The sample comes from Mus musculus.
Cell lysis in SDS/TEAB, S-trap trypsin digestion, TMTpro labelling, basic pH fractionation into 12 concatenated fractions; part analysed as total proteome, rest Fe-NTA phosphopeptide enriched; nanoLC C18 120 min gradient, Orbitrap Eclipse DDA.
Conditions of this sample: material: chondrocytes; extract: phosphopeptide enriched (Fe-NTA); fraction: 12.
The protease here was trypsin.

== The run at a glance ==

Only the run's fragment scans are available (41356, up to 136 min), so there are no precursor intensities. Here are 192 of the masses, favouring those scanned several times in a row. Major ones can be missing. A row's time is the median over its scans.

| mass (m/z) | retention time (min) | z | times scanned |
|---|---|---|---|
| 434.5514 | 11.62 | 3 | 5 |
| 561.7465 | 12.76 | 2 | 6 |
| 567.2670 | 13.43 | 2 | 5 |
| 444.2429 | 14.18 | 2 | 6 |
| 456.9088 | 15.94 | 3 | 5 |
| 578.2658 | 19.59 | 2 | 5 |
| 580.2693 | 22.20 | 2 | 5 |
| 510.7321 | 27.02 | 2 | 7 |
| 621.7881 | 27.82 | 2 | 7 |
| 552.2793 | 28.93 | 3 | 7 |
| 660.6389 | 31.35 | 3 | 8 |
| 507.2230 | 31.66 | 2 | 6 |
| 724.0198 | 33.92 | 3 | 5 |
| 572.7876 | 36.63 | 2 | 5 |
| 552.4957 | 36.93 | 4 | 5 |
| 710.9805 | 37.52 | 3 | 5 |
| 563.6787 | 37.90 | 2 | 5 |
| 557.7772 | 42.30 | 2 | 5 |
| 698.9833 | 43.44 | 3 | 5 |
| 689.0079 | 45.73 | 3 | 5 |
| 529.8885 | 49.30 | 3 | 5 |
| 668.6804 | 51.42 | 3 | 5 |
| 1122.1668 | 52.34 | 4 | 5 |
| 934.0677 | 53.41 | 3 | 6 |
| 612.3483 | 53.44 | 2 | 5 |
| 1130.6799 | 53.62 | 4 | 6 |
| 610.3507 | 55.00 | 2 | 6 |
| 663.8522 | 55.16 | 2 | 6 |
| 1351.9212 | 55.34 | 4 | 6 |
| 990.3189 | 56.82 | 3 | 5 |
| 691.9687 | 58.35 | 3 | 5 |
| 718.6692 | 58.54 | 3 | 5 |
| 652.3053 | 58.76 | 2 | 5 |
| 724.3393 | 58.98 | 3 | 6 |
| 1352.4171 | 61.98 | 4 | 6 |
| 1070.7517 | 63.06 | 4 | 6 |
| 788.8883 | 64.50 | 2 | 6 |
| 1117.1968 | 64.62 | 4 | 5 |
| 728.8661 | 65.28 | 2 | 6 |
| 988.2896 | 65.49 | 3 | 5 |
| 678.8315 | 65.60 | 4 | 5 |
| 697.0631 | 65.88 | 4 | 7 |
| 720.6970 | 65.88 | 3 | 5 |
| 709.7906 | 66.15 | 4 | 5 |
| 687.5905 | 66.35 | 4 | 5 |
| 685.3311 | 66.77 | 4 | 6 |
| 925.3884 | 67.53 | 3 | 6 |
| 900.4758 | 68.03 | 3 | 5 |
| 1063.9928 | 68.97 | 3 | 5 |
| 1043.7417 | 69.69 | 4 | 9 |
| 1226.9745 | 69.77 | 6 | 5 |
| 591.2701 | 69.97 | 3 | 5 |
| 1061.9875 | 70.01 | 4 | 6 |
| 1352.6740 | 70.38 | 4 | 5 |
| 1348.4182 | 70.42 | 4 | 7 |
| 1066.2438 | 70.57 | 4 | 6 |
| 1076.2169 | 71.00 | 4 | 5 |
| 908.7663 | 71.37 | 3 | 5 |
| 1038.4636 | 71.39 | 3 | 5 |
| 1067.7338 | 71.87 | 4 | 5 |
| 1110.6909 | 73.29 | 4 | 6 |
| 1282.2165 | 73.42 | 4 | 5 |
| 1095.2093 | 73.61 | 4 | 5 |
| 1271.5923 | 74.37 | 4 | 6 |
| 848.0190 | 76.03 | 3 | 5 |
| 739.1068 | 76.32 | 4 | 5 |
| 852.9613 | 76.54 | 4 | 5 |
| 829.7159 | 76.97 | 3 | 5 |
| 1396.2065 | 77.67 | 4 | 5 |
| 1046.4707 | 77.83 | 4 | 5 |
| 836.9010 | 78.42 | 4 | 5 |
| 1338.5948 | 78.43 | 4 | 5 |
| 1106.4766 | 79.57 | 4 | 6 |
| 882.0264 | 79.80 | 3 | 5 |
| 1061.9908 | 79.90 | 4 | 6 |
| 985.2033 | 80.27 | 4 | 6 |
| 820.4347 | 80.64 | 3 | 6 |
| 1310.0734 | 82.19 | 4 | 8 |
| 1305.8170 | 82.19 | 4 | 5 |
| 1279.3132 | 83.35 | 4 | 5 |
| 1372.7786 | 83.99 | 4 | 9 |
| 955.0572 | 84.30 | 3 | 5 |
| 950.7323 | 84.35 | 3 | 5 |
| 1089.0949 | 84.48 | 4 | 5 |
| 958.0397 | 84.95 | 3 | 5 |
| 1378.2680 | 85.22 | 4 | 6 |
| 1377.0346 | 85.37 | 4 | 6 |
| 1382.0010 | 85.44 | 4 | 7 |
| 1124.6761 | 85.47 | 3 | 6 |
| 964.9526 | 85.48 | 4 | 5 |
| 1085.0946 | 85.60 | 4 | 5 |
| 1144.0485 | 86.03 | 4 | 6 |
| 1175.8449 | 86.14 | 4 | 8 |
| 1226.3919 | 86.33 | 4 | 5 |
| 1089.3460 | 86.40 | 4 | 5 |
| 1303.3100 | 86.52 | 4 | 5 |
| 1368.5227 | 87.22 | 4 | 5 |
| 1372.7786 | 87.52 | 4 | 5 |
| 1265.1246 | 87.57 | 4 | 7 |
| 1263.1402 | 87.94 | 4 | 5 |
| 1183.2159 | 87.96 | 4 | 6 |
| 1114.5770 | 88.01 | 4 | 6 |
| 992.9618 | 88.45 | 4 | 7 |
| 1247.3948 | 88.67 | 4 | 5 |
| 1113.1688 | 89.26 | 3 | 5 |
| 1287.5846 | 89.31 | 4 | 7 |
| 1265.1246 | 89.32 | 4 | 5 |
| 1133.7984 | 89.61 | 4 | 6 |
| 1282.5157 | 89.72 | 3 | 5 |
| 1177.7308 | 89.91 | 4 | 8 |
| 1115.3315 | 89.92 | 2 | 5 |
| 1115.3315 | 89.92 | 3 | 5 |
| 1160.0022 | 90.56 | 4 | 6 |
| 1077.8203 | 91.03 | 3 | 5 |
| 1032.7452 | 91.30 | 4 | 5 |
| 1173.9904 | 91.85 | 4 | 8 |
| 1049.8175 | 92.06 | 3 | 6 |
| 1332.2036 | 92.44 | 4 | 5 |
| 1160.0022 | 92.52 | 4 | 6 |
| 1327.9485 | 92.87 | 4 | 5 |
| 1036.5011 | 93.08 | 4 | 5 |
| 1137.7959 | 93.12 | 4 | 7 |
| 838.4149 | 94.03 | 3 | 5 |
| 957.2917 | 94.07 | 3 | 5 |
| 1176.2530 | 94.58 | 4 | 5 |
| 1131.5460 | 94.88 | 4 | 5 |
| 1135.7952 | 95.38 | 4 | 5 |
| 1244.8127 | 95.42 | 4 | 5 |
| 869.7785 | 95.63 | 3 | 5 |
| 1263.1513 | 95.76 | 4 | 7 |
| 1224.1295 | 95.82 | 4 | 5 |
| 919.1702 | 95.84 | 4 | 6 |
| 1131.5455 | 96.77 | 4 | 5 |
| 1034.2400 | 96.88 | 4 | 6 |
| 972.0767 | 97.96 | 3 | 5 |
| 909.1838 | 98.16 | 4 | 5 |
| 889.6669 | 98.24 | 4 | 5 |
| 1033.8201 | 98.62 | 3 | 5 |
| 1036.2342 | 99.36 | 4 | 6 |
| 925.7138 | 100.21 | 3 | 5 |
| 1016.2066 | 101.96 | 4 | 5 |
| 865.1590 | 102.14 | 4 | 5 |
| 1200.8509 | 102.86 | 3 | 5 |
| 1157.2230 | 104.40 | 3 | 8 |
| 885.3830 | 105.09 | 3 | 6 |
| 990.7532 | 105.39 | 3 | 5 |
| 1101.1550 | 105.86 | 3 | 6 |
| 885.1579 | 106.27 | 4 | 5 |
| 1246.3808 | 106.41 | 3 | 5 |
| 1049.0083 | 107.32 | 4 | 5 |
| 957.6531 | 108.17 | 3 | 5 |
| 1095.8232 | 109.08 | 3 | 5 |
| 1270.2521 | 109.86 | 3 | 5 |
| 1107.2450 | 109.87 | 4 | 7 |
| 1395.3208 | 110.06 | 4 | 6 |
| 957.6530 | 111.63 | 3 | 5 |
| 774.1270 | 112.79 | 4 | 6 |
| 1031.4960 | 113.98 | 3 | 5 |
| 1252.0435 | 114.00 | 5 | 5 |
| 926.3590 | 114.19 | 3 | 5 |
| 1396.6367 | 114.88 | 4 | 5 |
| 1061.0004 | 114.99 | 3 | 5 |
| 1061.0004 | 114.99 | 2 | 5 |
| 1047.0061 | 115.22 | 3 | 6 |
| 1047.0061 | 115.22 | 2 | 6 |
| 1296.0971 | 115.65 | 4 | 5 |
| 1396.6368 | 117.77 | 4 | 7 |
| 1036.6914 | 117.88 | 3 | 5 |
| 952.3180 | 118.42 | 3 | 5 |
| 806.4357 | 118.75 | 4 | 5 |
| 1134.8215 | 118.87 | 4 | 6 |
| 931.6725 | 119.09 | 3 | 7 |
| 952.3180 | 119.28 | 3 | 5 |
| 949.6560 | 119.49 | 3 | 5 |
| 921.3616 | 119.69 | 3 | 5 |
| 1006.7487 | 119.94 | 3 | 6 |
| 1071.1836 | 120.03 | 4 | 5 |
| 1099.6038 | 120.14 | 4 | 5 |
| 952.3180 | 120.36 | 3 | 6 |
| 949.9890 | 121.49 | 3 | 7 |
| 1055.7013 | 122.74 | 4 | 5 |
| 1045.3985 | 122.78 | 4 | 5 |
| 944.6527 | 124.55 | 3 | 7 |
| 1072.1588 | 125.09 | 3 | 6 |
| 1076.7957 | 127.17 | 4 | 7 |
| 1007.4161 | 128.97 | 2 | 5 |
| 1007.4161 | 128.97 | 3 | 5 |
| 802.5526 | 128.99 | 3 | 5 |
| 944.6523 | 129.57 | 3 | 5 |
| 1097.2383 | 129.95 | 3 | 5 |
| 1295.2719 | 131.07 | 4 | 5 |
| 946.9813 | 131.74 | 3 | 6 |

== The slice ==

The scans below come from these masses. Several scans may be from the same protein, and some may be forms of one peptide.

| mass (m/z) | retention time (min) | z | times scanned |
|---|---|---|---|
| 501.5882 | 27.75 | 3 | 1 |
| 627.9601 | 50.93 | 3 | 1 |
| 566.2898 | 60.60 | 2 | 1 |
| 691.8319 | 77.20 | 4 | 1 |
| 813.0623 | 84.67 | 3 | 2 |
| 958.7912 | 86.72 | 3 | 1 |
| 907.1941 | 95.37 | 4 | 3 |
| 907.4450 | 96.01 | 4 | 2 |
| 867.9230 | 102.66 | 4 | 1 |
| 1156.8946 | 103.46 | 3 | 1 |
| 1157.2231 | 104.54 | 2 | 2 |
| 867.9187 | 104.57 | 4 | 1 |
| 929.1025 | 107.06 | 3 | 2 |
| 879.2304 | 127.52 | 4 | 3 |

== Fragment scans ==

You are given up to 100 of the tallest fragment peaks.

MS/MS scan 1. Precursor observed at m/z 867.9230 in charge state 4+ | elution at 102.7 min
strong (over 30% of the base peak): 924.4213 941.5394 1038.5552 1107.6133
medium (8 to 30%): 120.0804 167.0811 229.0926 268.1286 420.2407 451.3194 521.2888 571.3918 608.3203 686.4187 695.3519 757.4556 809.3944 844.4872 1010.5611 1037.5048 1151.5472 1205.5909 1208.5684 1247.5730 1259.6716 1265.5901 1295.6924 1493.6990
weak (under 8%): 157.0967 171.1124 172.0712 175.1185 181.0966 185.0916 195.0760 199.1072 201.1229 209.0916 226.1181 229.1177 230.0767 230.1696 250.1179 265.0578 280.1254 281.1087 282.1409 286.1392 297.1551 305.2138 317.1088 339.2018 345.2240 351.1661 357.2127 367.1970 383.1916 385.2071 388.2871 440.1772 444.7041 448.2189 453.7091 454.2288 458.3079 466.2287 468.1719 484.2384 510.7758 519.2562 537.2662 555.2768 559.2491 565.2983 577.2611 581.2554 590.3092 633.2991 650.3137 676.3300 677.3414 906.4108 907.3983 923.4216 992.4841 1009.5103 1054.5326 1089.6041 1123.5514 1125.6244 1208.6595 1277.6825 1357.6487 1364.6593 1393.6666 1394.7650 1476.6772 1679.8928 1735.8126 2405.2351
Sequence: (tmtpro)-DTSSNDINGGVEPTPSTVSTPS(ph)PSADLLGLR [firm, 99%]
Annotation:
| m/z | ion |
|---|---|
| 157.0967 | GV internal |
| 167.0811 | PS-H2O internal |
| 171.1124 | LG internal |
| 172.0712 | NG internal |
| 175.1185 | y1 |
| 181.0966 | PT-H2O internal |
| 185.0916 | PS internal |
| 199.1072 | PT internal |
| 201.1229 | TV internal |
| 229.0926 | NGG internal |
| 229.1177 | DI internal |
| 230.0767 | ND internal |
| 265.0578 | PS(ph) internal |
| 268.1286 | GVE-H2O internal |
| 286.1392 | GVE internal |
| 305.2138 | cleaved tag |
| 317.1088 | SND internal |
| 345.2240 | y3 |
| 383.1916 | GVEP internal |
| 385.2071 | PSTV internal |
| 420.2407 | b1 |
| 458.3079 | y4 |
| 484.2384 | PTPST internal |
| 521.2888 | b2 |
| 571.3918 | y5 |
| 590.3092 | b3-H2O |
| 608.3203 | b3 |
| 677.3414 | b4-H2O |
| 686.4187 | y6 |
| 695.3519 | b4 |
| 757.4556 | y7 |
| 809.3944 | b5 |
| 844.4872 | y8 |
| 906.4108 | b6-H2O |
| 907.3983 | b6-NH3 |
| 924.4213 | b6 |
| 941.5394 | y9 |
| 1009.5103 | a7 |
| 1010.5611 | y10-H3PO4 |
| 1037.5048 | b7 |
| 1107.6133 | y11-H3PO4 |
| 1123.5514 | a8 |
| 1151.5472 | b8 |
| 1205.5909 | y11 |
| 1208.5684 | b9 |
| 1208.6595 | y12-H3PO4 |
| 1247.5730 | b10-H2O |
| 1265.5901 | b10 |
| 1295.6924 | y13-H3PO4 |
| 1364.6593 | b11 |
| 1393.6666 | y13 |
| 1394.7650 | y14-H3PO4 |
| 1476.6772 | b12-NH3 |
| 1493.6990 | b12 |
| 1679.8928 | y17-H3PO4 |

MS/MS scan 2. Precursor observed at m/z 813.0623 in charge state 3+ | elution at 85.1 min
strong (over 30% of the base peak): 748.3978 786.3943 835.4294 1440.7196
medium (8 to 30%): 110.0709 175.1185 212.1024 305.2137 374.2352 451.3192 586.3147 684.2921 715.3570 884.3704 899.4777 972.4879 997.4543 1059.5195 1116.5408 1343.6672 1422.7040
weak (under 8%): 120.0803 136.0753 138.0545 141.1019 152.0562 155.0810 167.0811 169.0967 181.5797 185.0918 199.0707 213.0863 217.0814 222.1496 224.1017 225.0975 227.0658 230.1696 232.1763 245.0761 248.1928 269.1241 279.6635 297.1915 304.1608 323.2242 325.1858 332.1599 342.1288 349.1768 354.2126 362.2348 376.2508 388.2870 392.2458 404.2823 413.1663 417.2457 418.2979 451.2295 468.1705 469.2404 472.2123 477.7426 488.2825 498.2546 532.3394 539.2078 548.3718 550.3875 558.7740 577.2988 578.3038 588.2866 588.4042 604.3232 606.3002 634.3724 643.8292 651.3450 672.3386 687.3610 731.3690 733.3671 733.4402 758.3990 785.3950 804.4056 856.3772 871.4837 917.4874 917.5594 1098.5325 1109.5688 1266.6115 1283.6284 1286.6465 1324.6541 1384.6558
Sequence: (tmtpro)-S(ph)PDEALPGGLGSHSPYALER [firm, 99%]
Annotation:
| m/z | ion |
|---|---|
| 110.0709 | immonium H |
| 136.0753 | immonium Y |
| 155.0810 | PG internal |
| 167.0811 | SP-H2O internal |
| 175.1185 | y1 |
| 185.0918 | SP internal |
| 212.1024 | PGG internal |
| 213.0863 | PD internal |
| 217.0814 | DE-CO internal |
| 225.0975 | SH internal |
| 227.0658 | DE-H2O internal |
| 245.0761 | DE internal |
| 304.1608 | y2 |
| 305.2137 | cleaved tag |
| 325.1858 | LPGG internal |
| 332.1599 | PYA internal |
| 342.1288 | PDE internal |
| 413.1663 | PDEA internal |
| 417.2457 | y3 |
| 469.2404 | PGGLGS internal |
| 472.2123 | b1 |
| 477.7426 | y8-H2O++ |
| 488.2825 | y4 |
| 558.7740 | y10++ |
| 586.3147 | b3-H3PO4 |
| 643.8292 | y12++ |
| 651.3450 | y5 |
| 672.3386 | y13++ |
| 684.2921 | b3 |
| 715.3570 | b4-H3PO4 |
| 731.3690 | y6-NH3 |
| 748.3978 | y6 |
| 786.3943 | b5-H3PO4 |
| 804.4056 | y16-NH3++ |
| 835.4294 | y7 |
| 856.3772 | a5 |
| 884.3704 | b5 |
| 899.4777 | b6-H3PO4 |
| 972.4879 | y8 |
| 997.4543 | b6 |
| 1059.5195 | y9 |
| 1098.5325 | y10-H2O |
| 1116.5408 | y10 |
| 1286.6465 | y12 |
| 1343.6672 | y13 |
| 1422.7040 | y14-H2O |
| 1440.7196 | y14 |

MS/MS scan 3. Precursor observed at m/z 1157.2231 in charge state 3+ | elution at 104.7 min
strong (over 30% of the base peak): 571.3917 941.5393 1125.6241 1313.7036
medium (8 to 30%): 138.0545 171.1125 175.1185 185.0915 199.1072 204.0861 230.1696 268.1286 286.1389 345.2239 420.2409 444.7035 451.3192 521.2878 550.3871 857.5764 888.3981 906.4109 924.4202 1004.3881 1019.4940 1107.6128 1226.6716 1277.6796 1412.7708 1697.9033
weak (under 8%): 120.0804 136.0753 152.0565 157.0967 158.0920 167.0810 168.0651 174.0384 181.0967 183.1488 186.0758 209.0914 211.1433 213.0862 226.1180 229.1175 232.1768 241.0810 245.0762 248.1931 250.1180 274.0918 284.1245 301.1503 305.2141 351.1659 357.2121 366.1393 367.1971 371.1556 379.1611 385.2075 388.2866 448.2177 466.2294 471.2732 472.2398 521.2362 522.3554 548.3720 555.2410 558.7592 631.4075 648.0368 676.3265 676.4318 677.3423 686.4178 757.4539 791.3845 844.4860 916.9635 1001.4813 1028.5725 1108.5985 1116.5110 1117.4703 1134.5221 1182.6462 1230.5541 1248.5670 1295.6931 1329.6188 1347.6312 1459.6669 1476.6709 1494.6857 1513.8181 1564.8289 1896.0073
Compared with scan 1, this peptide measures about 0.98 Da heavier. Shared peaks include that scan's b2, y1, y3, y5, y6, y7, y8 and y9.
Sequence: (tmtpro)-DTSS(ph)NDIN(deam)GGVEPTPSTVSTPSPSADLLGLR [good, 90%]
Annotation:
| m/z | ion |
|---|---|
| 157.0967 | GV internal |
| 158.0920 | y1-NH3 |
| 167.0810 | PS-H2O internal |
| 171.1125 | LG internal |
| 175.1185 | y1 |
| 181.0967 | PT-H2O internal |
| 185.0915 | PS internal |
| 199.1072 | PT internal |
| 229.1175 | DI internal |
| 286.1389 | IN(deam)G internal |
| 305.2141 | cleaved tag |
| 345.2239 | y3 |
| 371.1556 | PSAD internal |
| 385.2075 | PSTV internal |
| 420.2409 | b1 |
| 471.2732 | y9++ |
| 472.2398 | PSTVS internal |
| 521.2878 | b2 |
| 555.2410 | PSPSAD internal |
| 571.3917 | y5 |
| 677.3423 | b4-H3PO4 |
| 686.4178 | y6 |
| 757.4539 | y7 |
| 791.3845 | b5-H3PO4 |
| 844.4860 | y8 |
| 906.4109 | b6-H3PO4 |
| 941.5393 | y9 |
| 1004.3881 | b6 |
| 1019.4940 | b7-H3PO4 |
| 1028.5725 | y10 |
| 1107.6128 | y11-H2O |
| 1108.5985 | y11-NH3 |
| 1117.4703 | b7 |
| 1125.6241 | y11 |
| 1134.5221 | b8-H3PO4 |
| 1226.6716 | y12 |
| 1248.5670 | b10-H3PO4 |
| 1295.6931 | y13-H2O |
| 1313.7036 | y13 |
| 1347.6312 | b11-H3PO4 |
| 1412.7708 | y14 |
| 1476.6709 | b12-H3PO4 |
| 1513.8181 | y15 |
| 1697.9033 | y17 |
| 1896.0073 | y19 |

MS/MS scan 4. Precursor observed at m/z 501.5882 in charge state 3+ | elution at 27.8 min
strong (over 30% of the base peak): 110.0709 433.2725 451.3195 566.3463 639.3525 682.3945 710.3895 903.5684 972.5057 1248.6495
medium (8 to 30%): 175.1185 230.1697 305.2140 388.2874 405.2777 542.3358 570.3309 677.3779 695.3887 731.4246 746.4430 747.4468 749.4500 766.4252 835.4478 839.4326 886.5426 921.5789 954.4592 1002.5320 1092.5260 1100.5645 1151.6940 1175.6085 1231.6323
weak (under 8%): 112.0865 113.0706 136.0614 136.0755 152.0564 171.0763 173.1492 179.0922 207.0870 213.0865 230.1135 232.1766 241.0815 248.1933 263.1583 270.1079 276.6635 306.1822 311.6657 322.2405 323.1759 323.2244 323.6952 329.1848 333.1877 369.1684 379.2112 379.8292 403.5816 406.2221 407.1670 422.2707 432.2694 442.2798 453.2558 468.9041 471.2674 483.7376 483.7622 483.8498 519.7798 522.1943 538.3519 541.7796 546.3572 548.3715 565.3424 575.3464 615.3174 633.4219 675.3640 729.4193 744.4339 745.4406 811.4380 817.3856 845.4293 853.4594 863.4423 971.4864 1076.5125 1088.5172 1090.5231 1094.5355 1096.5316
Sequence: (tmtpro)-QHS(ph)AEDK(tmtpro) [firm, 99%]
Annotation:
| m/z | ion |
|---|---|
| 110.0709 | immonium H |
| 276.6635 | b2-H2O++ |
| 305.2140 | cleaved tag |
| 369.1684 | b3++ |
| 405.2777 | a1 |
| 433.2725 | b1 |
| 451.3195 | y1 |
| 542.3358 | a2 |
| 566.3463 | y2 |
| 570.3309 | b2 |
| 639.3525 | b3-H3PO4 |
| 677.3779 | y3-H2O |
| 695.3887 | y3 |
| 710.3895 | b4-H3PO4 |
| 766.4252 | y4 |
| 835.4478 | y5-H3PO4 |
| 839.4326 | b5-H3PO4 |
| 954.4592 | b6-H3PO4 |
| 972.5057 | y6-H3PO4 |

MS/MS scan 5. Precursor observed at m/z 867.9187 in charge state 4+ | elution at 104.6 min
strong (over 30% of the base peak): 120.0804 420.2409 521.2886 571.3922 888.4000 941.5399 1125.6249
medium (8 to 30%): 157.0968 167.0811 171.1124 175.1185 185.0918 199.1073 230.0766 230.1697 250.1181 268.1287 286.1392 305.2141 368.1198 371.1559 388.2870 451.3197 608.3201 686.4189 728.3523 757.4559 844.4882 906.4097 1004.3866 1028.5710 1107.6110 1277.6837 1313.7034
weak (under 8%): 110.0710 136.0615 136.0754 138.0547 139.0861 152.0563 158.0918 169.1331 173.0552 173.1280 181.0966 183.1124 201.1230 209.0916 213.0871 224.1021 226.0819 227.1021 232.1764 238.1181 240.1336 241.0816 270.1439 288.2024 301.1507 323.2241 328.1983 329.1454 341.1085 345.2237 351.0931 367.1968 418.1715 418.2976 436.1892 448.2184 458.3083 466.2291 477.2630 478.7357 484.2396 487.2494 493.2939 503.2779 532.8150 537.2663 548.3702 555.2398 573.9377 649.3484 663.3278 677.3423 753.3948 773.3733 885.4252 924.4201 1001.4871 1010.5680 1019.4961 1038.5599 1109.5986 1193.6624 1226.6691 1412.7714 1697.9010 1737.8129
The same precursor as scan 1, but 2 min later. A modification may sit on another residue here, which would move the fragments between the two sites. Shared peaks include scan 1's y1, y3, y4, y5, y6, y7, y8 and y9.
Sequence: (tmtpro)-DTSS(ph)NDINGGVEPTPSTVSTPSPSADLLGLR [good, 95%]
Annotation:
| m/z | ion |
|---|---|
| 157.0968 | GV internal |
| 158.0918 | y1-NH3 |
| 167.0811 | PS-H2O internal |
| 171.1124 | LG internal |
| 173.1280 | TV-CO internal |
| 175.1185 | y1 |
| 181.0966 | PT-H2O internal |
| 183.1124 | TV-H2O internal |
| 185.0918 | PS internal |
| 199.1073 | PT internal |
| 201.1230 | TV internal |
| 209.0916 | EP-H2O internal |
| 227.1021 | EP internal |
| 230.0766 | ND internal |
| 268.1287 | GVE-H2O internal |
| 286.1392 | GVE internal |
| 288.2024 | y2 |
| 305.2141 | cleaved tag |
| 328.1983 | y3-NH3 |
| 345.2237 | y3 |
| 371.1559 | PSAD internal |
| 420.2409 | b1 |
| 458.3083 | y4 |
| 484.2396 | PTPST internal |
| 493.2939 | a2 |
| 503.2779 | b2-H2O |
| 521.2886 | b2 |
| 555.2398 | PSPSAD internal |
| 571.3922 | y5 |
| 608.3201 | b3 |
| 677.3423 | b4-H3PO4 |
| 686.4189 | y6 |
| 757.4559 | y7 |
| 844.4882 | y8 |
| 906.4097 | b6-H3PO4 |
| 941.5399 | y9 |
| 1004.3866 | b6 |
| 1010.5680 | y10-H2O |
| 1019.4961 | b7-H3PO4 |
| 1028.5710 | y10 |
| 1107.6110 | y11-H2O |
| 1125.6249 | y11 |
| 1226.6691 | y12 |
| 1313.7034 | y13 |
| 1412.7714 | y14 |
| 1697.9010 | y17 |

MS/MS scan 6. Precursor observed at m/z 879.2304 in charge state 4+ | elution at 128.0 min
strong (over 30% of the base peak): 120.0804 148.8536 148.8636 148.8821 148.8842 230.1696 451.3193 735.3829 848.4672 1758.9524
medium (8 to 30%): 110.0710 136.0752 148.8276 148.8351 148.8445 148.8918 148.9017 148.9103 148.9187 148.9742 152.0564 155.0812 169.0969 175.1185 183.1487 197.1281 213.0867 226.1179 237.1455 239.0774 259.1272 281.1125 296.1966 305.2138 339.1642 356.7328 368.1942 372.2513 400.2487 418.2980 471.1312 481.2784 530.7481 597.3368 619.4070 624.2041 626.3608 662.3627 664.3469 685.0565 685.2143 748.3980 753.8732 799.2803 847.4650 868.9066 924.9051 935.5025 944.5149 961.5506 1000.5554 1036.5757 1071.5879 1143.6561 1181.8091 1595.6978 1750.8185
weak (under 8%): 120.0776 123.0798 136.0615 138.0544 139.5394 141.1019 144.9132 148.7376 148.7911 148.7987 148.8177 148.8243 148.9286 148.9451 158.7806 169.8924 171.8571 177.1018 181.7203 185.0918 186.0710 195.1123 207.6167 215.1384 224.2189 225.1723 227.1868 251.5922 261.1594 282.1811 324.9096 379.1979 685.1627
Sequence: (tmtpro)-TEEAILISLAALQPGLTQVGSRPAS(ph)PLSGPR [fair, 70%] / (tmtpro)-TEEAILISLAALQPGLTQVGS(ph)RPASPLSGPR [speculative, 10%] / (tmtpro)-TEEAILISLAALQPGLT(ph)QVGSRPASPLSGPR [speculative, 5%]
Annotation under the best match:
| m/z | ion |
|---|---|
| 175.1185 | y1 |
| 305.2138 | cleaved tag |
| 626.3608 | y6 |
| 664.3469 | b3 |
| 735.3829 | b4 |
| 848.4672 | b5 |
| 961.5506 | b6 |
| 1000.5554 | y20-H3PO4++ |
| 1071.5879 | y22-H3PO4++ |
| 1143.6561 | b8-H2O |
| 1758.9524 | y18-H3PO4 |

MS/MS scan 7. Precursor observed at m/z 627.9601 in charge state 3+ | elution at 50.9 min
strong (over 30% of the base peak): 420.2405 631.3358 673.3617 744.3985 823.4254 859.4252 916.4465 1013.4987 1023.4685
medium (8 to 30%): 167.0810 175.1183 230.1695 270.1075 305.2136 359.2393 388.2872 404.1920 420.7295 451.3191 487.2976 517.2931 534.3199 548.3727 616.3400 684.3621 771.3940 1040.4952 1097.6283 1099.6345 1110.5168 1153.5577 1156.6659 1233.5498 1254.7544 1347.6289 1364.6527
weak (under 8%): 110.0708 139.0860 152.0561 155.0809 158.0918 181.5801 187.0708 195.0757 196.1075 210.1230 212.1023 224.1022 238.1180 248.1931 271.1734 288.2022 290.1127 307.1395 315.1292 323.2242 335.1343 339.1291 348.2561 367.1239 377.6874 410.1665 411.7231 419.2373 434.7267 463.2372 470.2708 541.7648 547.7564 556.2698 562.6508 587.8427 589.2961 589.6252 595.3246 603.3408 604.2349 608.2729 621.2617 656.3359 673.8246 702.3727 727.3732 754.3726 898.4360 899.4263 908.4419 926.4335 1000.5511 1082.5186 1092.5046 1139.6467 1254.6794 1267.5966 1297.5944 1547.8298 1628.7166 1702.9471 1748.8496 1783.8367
Sequence: (tmtpro)-DPNAS(ph)PGDAGEQAIR [firm, 99%]
Annotation:
| m/z | ion |
|---|---|
| 155.0809 | PG internal |
| 158.0918 | y1-NH3 |
| 175.1183 | y1 |
| 187.0708 | DA internal |
| 212.1023 | PN internal |
| 270.1075 | PGD internal |
| 271.1734 | y2-NH3 |
| 288.2022 | y2 |
| 305.2136 | cleaved tag |
| 315.1292 | GEQ internal |
| 359.2393 | y3 |
| 420.2405 | b1 |
| 470.2708 | y4-NH3 |
| 487.2976 | y4 |
| 517.2931 | b2 |
| 541.7648 | y11-H3PO4++ |
| 603.3408 | a3 |
| 616.3400 | y5 |
| 631.3358 | b3 |
| 656.3359 | y6-NH3 |
| 673.3617 | y6 |
| 684.3621 | b4-H2O |
| 702.3727 | b4 |
| 727.3732 | y7-NH3 |
| 744.3985 | y7 |
| 771.3940 | b5-H3PO4 |
| 859.4252 | y8 |
| 898.4360 | y9-H2O |
| 899.4263 | y9-NH3 |
| 916.4465 | y9 |
| 1013.4987 | y10 |
| 1040.4952 | b8-H3PO4 |
| 1082.5186 | y11-H3PO4 |
| 1153.5577 | y12-H3PO4 |
| 1267.5966 | y13-H3PO4 |
| 1297.5944 | b11-H3PO4 |
| 1364.6527 | y14-H3PO4 |

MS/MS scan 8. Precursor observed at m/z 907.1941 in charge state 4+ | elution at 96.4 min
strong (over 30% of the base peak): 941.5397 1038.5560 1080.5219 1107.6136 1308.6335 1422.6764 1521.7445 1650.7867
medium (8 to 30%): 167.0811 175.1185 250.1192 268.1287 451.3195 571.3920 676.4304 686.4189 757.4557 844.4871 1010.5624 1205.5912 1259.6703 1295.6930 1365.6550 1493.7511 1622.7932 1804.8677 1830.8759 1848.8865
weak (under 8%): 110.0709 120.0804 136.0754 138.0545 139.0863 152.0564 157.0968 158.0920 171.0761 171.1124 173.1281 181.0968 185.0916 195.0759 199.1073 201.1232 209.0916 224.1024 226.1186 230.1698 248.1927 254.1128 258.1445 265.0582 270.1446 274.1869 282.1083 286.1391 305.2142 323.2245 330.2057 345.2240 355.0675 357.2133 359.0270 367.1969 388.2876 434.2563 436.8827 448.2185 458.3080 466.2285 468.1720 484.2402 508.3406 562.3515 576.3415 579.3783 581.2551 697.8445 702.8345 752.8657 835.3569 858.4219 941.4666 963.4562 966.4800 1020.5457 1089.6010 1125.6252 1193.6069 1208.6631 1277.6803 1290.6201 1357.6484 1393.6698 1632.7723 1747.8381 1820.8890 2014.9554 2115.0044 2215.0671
Against scan 3, the neutral mass is about 156.10 Da heavier. Shared peaks include that scan's y1, y3, y5, y6, y7, y8 and y9. Shifted by that mass: that scan's b1 to 576.3415 (b2 here).
Sequence: (tmtpro)-RDTSSNDIN(deam)GGVEPTPSTVSTPS(ph)PSADLLGLR [good, 90%]
Annotation:
| m/z | ion |
|---|---|
| 157.0968 | GV internal |
| 158.0920 | y1-NH3 |
| 167.0811 | PS-H2O internal |
| 171.1124 | LG internal |
| 173.1281 | TV-CO internal |
| 175.1185 | y1 |
| 181.0968 | PT-H2O internal |
| 185.0916 | PS internal |
| 199.1073 | PT internal |
| 201.1232 | TV internal |
| 265.0582 | PS(ph) internal |
| 286.1391 | IN(deam)G internal |
| 305.2142 | cleaved tag |
| 345.2240 | y3 |
| 458.3080 | y4 |
| 484.2402 | PTPST internal |
| 571.3920 | y5 |
| 576.3415 | b2 |
| 686.4189 | y6 |
| 702.8345 | b11-H2O++ |
| 752.8657 | b12-NH3++ |
| 757.4557 | y7 |
| 844.4871 | y8 |
| 941.5397 | y9 |
| 1010.5624 | y10-H3PO4 |
| 1080.5219 | b7 |
| 1107.6136 | y11-H3PO4 |
| 1193.6069 | b8 |
| 1205.5912 | y11 |
| 1208.6631 | y12-H3PO4 |
| 1290.6201 | b9-H2O |
| 1295.6930 | y13-H3PO4 |
| 1308.6335 | b9 |
| 1365.6550 | b10 |
| 1393.6698 | y13 |
| 1422.6764 | b11 |
| 1493.7511 | a12 |
| 1521.7445 | b12 |
| 1622.7932 | a13 |
| 1632.7723 | b13-H2O |
| 1650.7867 | b13 |
| 1747.8381 | b14 |
| 1820.8890 | a15 |
| 1830.8759 | b15-H2O |
| 1848.8865 | b15 |
| 2014.9554 | b17-H2O |
| 2215.0671 | b19-H2O |

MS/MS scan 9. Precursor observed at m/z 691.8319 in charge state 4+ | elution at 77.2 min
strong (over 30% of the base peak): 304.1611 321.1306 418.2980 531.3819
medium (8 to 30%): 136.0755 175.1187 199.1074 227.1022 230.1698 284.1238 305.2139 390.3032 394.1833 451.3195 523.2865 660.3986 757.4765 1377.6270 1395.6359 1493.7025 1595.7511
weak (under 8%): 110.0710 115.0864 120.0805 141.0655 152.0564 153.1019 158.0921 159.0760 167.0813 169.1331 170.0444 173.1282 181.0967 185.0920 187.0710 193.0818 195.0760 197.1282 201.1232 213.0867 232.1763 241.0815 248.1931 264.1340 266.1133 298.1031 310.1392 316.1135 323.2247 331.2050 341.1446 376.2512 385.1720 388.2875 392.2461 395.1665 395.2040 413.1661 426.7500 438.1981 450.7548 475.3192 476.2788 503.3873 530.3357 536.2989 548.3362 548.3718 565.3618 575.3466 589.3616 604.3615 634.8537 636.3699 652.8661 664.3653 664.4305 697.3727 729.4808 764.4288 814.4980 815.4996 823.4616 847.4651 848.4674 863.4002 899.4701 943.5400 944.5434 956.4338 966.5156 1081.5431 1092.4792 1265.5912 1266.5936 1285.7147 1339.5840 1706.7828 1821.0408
Sequence: (tmtpro)-LLPEGEETVES(ph)DDDK(tmtpro)DER [good, 90%] / (tmtpro)-LLPEGEET(ph)VESDDDK(tmtpro)DER [speculative, 5%]
Annotation under the best match:
| m/z | ion |
|---|---|
| 158.0921 | y1-NH3 |
| 175.1187 | y1 |
| 266.1133 | PEG-H2O internal |
| 284.1238 | PEG internal |
| 298.1031 | EGE-H2O internal |
| 304.1611 | y2 |
| 305.2139 | cleaved tag |
| 316.1135 | EGE internal |
| 390.3032 | a1 |
| 413.1661 | PEGE internal |
| 418.2980 | b1 |
| 503.3873 | a2 |
| 531.3819 | b2 |
| 729.4808 | a4 |
| 757.4765 | b4 |
| 814.4980 | b5 |
| 943.5400 | b6 |
| 966.5156 | y5 |
| 1081.5431 | y6 |
| 1265.5912 | y8-H3PO4 |
| 1493.7025 | y10-H3PO4 |

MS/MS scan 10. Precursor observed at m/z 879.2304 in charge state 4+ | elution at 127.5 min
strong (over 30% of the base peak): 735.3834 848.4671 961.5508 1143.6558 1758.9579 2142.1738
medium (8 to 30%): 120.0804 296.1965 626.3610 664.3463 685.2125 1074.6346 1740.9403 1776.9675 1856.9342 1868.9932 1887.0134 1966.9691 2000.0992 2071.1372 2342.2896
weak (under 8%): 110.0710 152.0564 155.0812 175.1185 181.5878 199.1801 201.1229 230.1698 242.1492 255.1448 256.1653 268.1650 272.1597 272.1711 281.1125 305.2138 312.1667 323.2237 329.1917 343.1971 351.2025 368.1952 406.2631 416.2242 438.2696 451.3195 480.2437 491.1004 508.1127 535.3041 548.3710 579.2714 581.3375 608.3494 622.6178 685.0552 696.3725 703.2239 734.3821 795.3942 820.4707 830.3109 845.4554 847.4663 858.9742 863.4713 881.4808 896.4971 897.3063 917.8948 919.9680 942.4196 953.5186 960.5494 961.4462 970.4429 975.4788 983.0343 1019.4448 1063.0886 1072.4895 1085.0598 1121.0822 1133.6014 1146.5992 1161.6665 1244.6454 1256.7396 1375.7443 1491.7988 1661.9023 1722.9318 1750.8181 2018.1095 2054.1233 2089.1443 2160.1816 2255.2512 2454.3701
Sequence: (tmtpro)-TEEAILISLAALQPGLTQVGSRPAS(ph)PLSGPR [good, 85%] / (tmtpro)-TEEAILISLAALQPGLTQVGS(ph)RPASPLSGPR [speculative, 10%]
Annotation under the best match:
| m/z | ion |
|---|---|
| 155.0812 | PG internal |
| 175.1185 | y1 |
| 201.1229 | IS internal |
| 242.1492 | LQ internal |
| 255.1448 | y2-NH3 |
| 256.1653 | LAA internal |
| 268.1650 | PGL internal |
| 272.1597 | SLA internal |
| 272.1711 | y2 |
| 305.2138 | cleaved tag |
| 312.1667 | y3-NH3 |
| 329.1917 | y3 |
| 343.1971 | LTQ internal |
| 406.2631 | b1 |
| 416.2242 | y4 |
| 535.3041 | b2 |
| 608.3494 | y6-H2O |
| 626.3610 | y6 |
| 664.3463 | b3 |
| 735.3834 | b4 |
| 795.3942 | y15++ |
| 820.4707 | a5 |
| 848.4671 | b5 |
| 863.4713 | y9-H3PO4 |
| 919.9680 | y18-H2O++ |
| 961.4462 | y9 |
| 961.5508 | b6 |
| 1074.6346 | b7 |
| 1085.0598 | y21++ |
| 1143.6558 | b8-H2O |
| 1161.6665 | b8 |
| 1256.7396 | b9-H2O |
| 1491.7988 | y15-H3PO4 |
| 1661.9023 | y17-H3PO4 |
| 1758.9579 | y18-H3PO4 |
| 1856.9342 | y18 |
| 1887.0134 | y19-H3PO4 |
| 1966.9691 | y19-H2O |
| 2000.0992 | y20-H3PO4 |
| 2071.1372 | y21-H3PO4 |
| 2142.1738 | y22-H3PO4 |
| 2255.2512 | y23-H3PO4 |
| 2342.2896 | y24-H3PO4 |

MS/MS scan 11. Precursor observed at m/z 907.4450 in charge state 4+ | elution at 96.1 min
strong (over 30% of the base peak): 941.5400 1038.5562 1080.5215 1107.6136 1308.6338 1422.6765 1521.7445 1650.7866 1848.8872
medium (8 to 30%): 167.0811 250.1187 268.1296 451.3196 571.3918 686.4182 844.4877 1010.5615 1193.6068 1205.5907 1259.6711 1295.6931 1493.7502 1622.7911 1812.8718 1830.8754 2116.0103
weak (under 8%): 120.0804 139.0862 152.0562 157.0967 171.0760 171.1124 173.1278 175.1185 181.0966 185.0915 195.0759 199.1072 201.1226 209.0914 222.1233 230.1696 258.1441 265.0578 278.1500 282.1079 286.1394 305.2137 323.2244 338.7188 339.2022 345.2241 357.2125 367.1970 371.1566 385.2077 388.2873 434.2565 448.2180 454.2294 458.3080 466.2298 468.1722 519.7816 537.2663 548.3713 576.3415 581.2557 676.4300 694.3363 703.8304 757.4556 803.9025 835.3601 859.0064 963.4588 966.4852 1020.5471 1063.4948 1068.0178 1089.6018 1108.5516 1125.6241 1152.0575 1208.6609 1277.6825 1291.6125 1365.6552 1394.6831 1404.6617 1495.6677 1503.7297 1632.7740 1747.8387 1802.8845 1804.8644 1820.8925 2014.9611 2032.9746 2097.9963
Sequence: (tmtpro)-RDTSSNDIN(deam)GGVEPT(ph)PSTVSTPSPSADLLGLR at M+1 [good, 90%]
Annotation:
| m/z | ion |
|---|---|
| 157.0967 | GV internal |
| 167.0811 | PS-H2O internal |
| 171.1124 | LG internal |
| 173.1278 | TV-CO internal |
| 175.1185 | y1 |
| 181.0966 | TP-H2O internal |
| 185.0915 | PS internal |
| 199.1072 | TP internal |
| 201.1226 | TV internal |
| 286.1394 | IN(deam)G internal |
| 305.2137 | cleaved tag |
| 339.2022 | b3++ |
| 345.2241 | y3 |
| 371.1566 | PSAD internal |
| 385.2077 | PSTV internal |
| 458.3080 | y4 |
| 571.3918 | y5 |
| 576.3415 | b2 |
| 686.4182 | y6 |
| 757.4556 | y7 |
| 844.4877 | y8 |
| 941.5400 | y9 |
| 1010.5615 | y10-H2O |
| 1063.4948 | b7-NH3 |
| 1080.5215 | b7 |
| 1107.6136 | y11-H2O |
| 1125.6241 | y11 |
| 1193.6068 | b8 |
| 1208.6609 | y12-H2O |
| 1291.6125 | b9-NH3 |
| 1295.6931 | y13-H2O |
| 1308.6338 | b9 |
| 1365.6552 | b10 |
| 1394.6831 | a11 |
| 1404.6617 | b11-H2O |
| 1422.6765 | b11 |
| 1493.7502 | a12 |
| 1503.7297 | b12-H2O |
| 1521.7445 | b12 |
| 1622.7911 | a13 |
| 1632.7740 | b13-H2O |
| 1650.7866 | b13 |
| 1747.8387 | b14 |
| 1830.8754 | b15-H3PO4 |
| 2014.9611 | b17-H3PO4 |
| 2116.0103 | b18-H3PO4 |

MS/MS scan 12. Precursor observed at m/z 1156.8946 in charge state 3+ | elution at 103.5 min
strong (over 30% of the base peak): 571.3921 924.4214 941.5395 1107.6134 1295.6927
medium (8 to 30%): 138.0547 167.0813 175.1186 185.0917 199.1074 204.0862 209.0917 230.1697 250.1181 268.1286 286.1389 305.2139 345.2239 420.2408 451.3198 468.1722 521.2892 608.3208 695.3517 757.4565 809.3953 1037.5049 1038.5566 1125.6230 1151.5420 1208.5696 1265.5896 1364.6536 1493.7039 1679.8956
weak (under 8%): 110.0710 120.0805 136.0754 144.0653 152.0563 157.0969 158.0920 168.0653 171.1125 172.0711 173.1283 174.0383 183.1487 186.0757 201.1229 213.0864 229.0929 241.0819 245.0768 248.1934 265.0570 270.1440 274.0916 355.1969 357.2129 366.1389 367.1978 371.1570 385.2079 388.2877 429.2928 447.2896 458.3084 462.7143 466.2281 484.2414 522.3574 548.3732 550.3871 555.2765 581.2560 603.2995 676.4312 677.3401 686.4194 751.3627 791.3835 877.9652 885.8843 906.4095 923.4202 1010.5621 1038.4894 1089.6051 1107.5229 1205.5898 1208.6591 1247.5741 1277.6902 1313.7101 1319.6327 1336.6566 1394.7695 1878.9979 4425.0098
The same neutral mass as scan 1, at another charge. Shared peaks include scan 1's y1, y3, y4, y5, y6, y7, y9 and y11.
Sequence: (tmtpro)-DTSSNDINGGVEPTPSTVSTPS(ph)PSADLLGLR [firm, 99%]
Annotation:
| m/z | ion |
|---|---|
| 157.0969 | GV internal |
| 158.0920 | y1-NH3 |
| 167.0813 | PS-H2O internal |
| 171.1125 | LG internal |
| 172.0711 | NG internal |
| 173.1283 | TV-CO internal |
| 175.1186 | y1 |
| 185.0917 | PS internal |
| 199.1074 | PT internal |
| 201.1229 | TV internal |
| 229.0929 | NGG internal |
| 265.0570 | PS(ph) internal |
| 268.1286 | GVE-H2O internal |
| 286.1389 | GVE internal |
| 305.2139 | cleaved tag |
| 345.2239 | y3 |
| 371.1570 | PSAD internal |
| 385.2079 | PSTV internal |
| 420.2408 | b1 |
| 458.3084 | y4 |
| 484.2414 | PTPST internal |
| 521.2892 | b2 |
| 571.3921 | y5 |
| 603.2995 | y11++ |
| 608.3208 | b3 |
| 677.3401 | b4-H2O |
| 686.4194 | y6 |
| 695.3517 | b4 |
| 757.4565 | y7 |
| 791.3835 | b5-H2O |
| 809.3953 | b5 |
| 906.4095 | b6-H2O |
| 924.4214 | b6 |
| 941.5395 | y9 |
| 1010.5621 | y10-H3PO4 |
| 1037.5049 | b7 |
| 1107.6134 | y11-H3PO4 |
| 1151.5420 | b8 |
| 1205.5898 | y11 |
| 1208.5696 | b9 |
| 1208.6591 | y12-H3PO4 |
| 1247.5741 | b10-H2O |
| 1265.5896 | b10 |
| 1295.6927 | y13-H3PO4 |
| 1336.6566 | a11 |
| 1364.6536 | b11 |
| 1394.7695 | y14-H3PO4 |
| 1493.7039 | b12 |
| 1679.8956 | y17-H3PO4 |

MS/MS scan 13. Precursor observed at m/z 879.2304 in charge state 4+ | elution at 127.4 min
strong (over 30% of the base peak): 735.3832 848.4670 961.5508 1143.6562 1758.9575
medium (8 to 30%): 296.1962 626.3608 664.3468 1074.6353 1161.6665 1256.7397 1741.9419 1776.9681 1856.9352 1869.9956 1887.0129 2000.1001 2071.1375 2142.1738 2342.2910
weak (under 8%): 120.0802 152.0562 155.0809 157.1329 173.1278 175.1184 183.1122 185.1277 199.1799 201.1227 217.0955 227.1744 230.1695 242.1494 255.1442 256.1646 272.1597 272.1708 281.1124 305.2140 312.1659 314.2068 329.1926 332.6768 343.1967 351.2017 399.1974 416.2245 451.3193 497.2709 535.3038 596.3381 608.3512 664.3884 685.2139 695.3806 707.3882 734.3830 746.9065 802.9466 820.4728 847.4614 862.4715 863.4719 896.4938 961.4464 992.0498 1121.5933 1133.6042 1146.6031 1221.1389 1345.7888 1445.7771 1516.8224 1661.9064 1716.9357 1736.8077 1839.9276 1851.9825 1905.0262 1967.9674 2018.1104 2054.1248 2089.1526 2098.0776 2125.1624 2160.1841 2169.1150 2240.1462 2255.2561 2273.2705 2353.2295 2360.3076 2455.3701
The same precursor as scan 10 and at about the same time. Recurring here: that scan's b8, y1, y2, y3, y4, y6, y9 and y18.
Sequence: (tmtpro)-TEEAILISLAALQPGLTQVGSRPAS(ph)PLSGPR [firm, 99%]
Annotation:
| m/z | ion |
|---|---|
| 155.0809 | PG internal |
| 157.1329 | AI-CO internal |
| 173.1278 | IS-CO internal |
| 175.1184 | y1 |
| 183.1122 | IS-H2O internal |
| 185.1277 | AI internal |
| 199.1799 | IL-CO internal |
| 201.1227 | IS internal |
| 227.1744 | IL internal |
| 242.1494 | LQ internal |
| 255.1442 | y2-NH3 |
| 256.1646 | LAA internal |
| 272.1597 | SLA internal |
| 272.1708 | y2 |
| 296.1962 | LIS-H2O internal |
| 305.2140 | cleaved tag |
| 312.1659 | y3-NH3 |
| 314.2068 | LIS internal |
| 329.1926 | y3 |
| 343.1967 | LTQ internal |
| 399.1974 | y4-NH3 |
| 416.2245 | y4 |
| 497.2709 | PGLTQ internal |
| 535.3038 | b2 |
| 596.3381 | PGLTQV internal |
| 608.3512 | y6-H2O |
| 626.3608 | y6 |
| 664.3468 | b3 |
| 695.3806 | y7-H3PO4 |
| 707.3882 | a4 |
| 735.3832 | b4 |
| 802.9466 | y16-H3PO4++ |
| 820.4728 | a5 |
| 848.4670 | b5 |
| 863.4719 | y9-H3PO4 |
| 961.4464 | y9 |
| 961.5508 | b6 |
| 1074.6353 | b7 |
| 1143.6562 | b8-H2O |
| 1161.6665 | b8 |
| 1256.7397 | b9-H2O |
| 1345.7888 | b10 |
| 1661.9064 | y17-H3PO4 |
| 1758.9575 | y18-H3PO4 |
| 1856.9352 | y18 |
| 1887.0129 | y19-H3PO4 |
| 1967.9674 | y19-NH3 |
| 2000.1001 | y20-H3PO4 |
| 2071.1375 | y21-H3PO4 |
| 2098.0776 | y20 |
| 2142.1738 | y22-H3PO4 |
| 2169.1150 | y21 |
| 2240.1462 | y22 |
| 2255.2561 | y23-H3PO4 |
| 2342.2910 | y24-H3PO4 |
| 2353.2295 | y23 |
| 2455.3701 | y25-H3PO4 |

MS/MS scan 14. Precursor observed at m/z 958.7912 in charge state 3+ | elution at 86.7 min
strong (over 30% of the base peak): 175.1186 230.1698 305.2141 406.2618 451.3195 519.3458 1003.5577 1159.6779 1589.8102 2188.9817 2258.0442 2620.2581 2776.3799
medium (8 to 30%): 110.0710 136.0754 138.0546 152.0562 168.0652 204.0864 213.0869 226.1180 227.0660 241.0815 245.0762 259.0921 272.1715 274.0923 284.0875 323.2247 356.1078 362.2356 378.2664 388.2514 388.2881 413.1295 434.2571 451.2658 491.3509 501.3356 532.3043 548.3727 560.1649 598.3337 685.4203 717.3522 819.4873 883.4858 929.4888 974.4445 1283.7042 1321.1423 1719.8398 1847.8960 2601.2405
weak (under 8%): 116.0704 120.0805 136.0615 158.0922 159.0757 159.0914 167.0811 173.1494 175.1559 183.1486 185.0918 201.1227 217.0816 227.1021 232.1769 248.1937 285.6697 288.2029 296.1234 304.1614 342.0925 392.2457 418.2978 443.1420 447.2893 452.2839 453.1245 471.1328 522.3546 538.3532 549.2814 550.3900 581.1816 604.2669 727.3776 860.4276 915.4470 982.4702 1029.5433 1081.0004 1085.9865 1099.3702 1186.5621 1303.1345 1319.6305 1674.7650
Sequence: (tmtpro)-TLPS(ph)EDEEGEEDK(tmtpro)EFYLR [firm, 99%]
Annotation:
| m/z | ion |
|---|---|
| 120.0805 | immonium F |
| 136.0754 | immonium Y |
| 158.0922 | y1-NH3 |
| 175.1186 | y1 |
| 288.2029 | y2 |
| 305.2141 | cleaved tag |
| 378.2664 | a1 |
| 406.2618 | b1 |
| 451.2658 | y3 |
| 491.3509 | a2 |
| 501.3356 | b2-H2O |
| 519.3458 | b2 |
| 598.3337 | y4 |
| 685.4203 | b4-H3PO4 |
| 727.3776 | y5 |
| 915.4470 | y12-H2O++ |
| 929.4888 | b6-H3PO4 |
| 1081.0004 | y15-H3PO4++ |
| 1159.6779 | y6 |
| 1589.8102 | y10 |
| 1847.8960 | y12 |
| 2258.0442 | y16-H3PO4 |

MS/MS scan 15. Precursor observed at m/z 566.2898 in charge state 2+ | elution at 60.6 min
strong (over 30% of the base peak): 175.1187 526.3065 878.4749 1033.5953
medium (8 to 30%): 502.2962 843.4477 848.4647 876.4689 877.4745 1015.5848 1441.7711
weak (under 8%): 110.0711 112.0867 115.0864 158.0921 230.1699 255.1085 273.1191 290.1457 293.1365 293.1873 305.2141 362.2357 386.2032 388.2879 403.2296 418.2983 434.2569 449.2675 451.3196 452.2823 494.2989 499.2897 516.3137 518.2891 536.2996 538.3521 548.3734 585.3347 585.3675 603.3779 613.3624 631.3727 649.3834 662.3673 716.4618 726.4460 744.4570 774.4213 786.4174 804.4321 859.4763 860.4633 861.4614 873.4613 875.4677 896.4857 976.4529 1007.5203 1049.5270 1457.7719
Sequence: (tmtpro)-GSS(ph)LLDR [tentative, 50%] / (tmtpro)-GSS(ph)ILDR [tentative, 50%]
Annotation under the best match:
| m/z | ion |
|---|---|
| 112.0867 | immonium R-NH3 |
| 158.0921 | y1-NH3 |
| 175.1187 | y1 |
| 273.1191 | y2-NH3 |
| 290.1457 | y2 |
| 305.2141 | cleaved tag |
| 362.2357 | b1 |
| 386.2032 | y3-NH3 |
| 403.2296 | y3 |
| 449.2675 | b2 |
| 499.2897 | y4-NH3 |
| 516.3137 | y4 |
| 518.2891 | b3-H3PO4 |
| 585.3347 | y5-H3PO4 |
| 631.3727 | b4-H3PO4 |
| 744.4570 | b5-H3PO4 |
| 859.4763 | b6-H3PO4 |

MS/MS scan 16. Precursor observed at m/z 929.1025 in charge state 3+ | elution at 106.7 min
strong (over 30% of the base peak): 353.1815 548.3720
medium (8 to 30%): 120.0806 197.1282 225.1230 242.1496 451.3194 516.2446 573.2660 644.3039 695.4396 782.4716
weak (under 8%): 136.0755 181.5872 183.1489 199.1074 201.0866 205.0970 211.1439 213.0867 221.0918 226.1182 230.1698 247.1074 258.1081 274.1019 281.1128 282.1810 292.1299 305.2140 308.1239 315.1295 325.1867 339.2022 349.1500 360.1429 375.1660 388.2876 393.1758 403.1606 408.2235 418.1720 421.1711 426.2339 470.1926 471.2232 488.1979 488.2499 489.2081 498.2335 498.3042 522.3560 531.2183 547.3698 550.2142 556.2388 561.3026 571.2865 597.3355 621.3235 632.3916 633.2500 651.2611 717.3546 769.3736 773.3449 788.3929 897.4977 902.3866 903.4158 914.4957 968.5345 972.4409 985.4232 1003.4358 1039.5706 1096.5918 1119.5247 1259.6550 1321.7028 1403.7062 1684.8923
Sequence: (ac)-S(ph)LQYGAEETPLAGSYGAADSFPK(tmtpro) [firm, 99%]
Annotation:
| m/z | ion |
|---|---|
| 120.0806 | immonium F |
| 136.0755 | immonium Y |
| 183.1489 | PL-CO internal |
| 199.1074 | TP internal |
| 201.0866 | AE internal |
| 211.1439 | PL internal |
| 221.0918 | YG internal |
| 225.1230 | b2-H3PO4 |
| 242.1496 | LQ internal |
| 258.1081 | GAE internal |
| 274.1019 | ADS internal |
| 282.1810 | PLA internal |
| 292.1299 | QY internal |
| 305.2140 | cleaved tag |
| 308.1239 | GSY internal |
| 315.1295 | GAAD internal |
| 339.2022 | PLAG internal |
| 349.1500 | QYG internal |
| 353.1815 | b3-H3PO4 |
| 421.1711 | YGAE internal |
| 426.2339 | PLAGS internal |
| 451.3194 | y1 |
| 516.2446 | b4-H3PO4 |
| 548.3720 | y2 |
| 573.2660 | b5-H3PO4 |
| 621.3235 | y9-H2O++ |
| 644.3039 | b6-H3PO4 |
| 695.4396 | y3 |
| 773.3449 | b7-H3PO4 |
| 782.4716 | y4 |
| 897.4977 | y5 |
| 902.3866 | b8-H3PO4 |
| 968.5345 | y6 |
| 1003.4358 | b9-H3PO4 |
| 1039.5706 | y7 |
| 1096.5918 | y8 |
| 1259.6550 | y9 |
| 1403.7062 | y11 |
| 1684.8923 | y14 |

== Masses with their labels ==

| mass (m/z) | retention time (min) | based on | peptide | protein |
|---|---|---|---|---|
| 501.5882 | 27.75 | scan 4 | (tmtpro)-QHS(ph)AEDK(tmtpro) | Prrc2b |
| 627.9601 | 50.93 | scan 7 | (tmtpro)-DPNAS(ph)PGDAGEQAIR | Vcl |
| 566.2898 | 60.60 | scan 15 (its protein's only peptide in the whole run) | (tmtpro)-GSS(ph)LLDR (I or L uncertain) | Ttc7b (or a close relative) (rests on one peptide) |
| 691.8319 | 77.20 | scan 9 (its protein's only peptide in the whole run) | (tmtpro)-LLPEGEETVES(ph)DDDK(tmtpro)DER (site uncertain) | UPF0690 protein C1orf52 homolog (Q9CWU4) (rests on one peptide) |
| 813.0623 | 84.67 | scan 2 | (tmtpro)-S(ph)PDEALPGGLGSHSPYALER | Prrc2b |
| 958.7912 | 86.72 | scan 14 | (tmtpro)-TLPS(ph)EDEEGEEDK(tmtpro)EFYLR | Syne1 (or a close relative) |
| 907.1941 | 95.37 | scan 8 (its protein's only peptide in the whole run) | (tmtpro)-RDTSSNDIN(deam)GGVEPTPSTVSTPS(ph)PSADLLGLR | Ap2a1 (rests on one peptide) |
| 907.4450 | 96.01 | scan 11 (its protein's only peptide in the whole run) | (tmtpro)-RDTSSNDIN(deam)GGVEPT(ph)PSTVSTPSPSADLLGLR at M+1 | Ap2a1 (rests on one peptide) |
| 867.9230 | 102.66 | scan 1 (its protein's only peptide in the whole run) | (tmtpro)-DTSSNDINGGVEPTPSTVSTPS(ph)PSADLLGLR | Ap2a1 (rests on one peptide) |
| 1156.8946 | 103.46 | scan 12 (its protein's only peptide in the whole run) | (tmtpro)-DTSSNDINGGVEPTPSTVSTPS(ph)PSADLLGLR | Ap2a1 (rests on one peptide) |
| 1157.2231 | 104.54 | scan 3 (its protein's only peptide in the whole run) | (tmtpro)-DTSS(ph)NDIN(deam)GGVEPTPSTVSTPSPSADLLGLR | Ap2a1 (rests on one peptide) |
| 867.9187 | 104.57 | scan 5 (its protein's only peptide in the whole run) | (tmtpro)-DTSS(ph)NDINGGVEPTPSTVSTPSPSADLLGLR | Ap2a1 (rests on one peptide) |
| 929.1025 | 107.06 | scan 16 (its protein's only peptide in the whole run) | (ac)-S(ph)LQYGAEETPLAGSYGAADSFPK(tmtpro) | Rragc (rests on one peptide) |
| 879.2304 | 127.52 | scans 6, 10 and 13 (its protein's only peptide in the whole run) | (tmtpro)-TEEAILISLAALQPGLTQVGSRPAS(ph)PLSGPR | Spout1 (rests on one peptide) |

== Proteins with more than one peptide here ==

- Scans 1, 3, 5, 8, 11 and 12: 2 peptides of AP-2 complex subunit alpha-1 (Ap2a1, P17426). These scans cover residues 633-664 of its 977 residues.
- Scans 2 and 4: 2 peptides of Protein PRRC2B (Prrc2b, Q7TPM1). These scans cover residues 477-483 and 793-812 of its 1486 residues.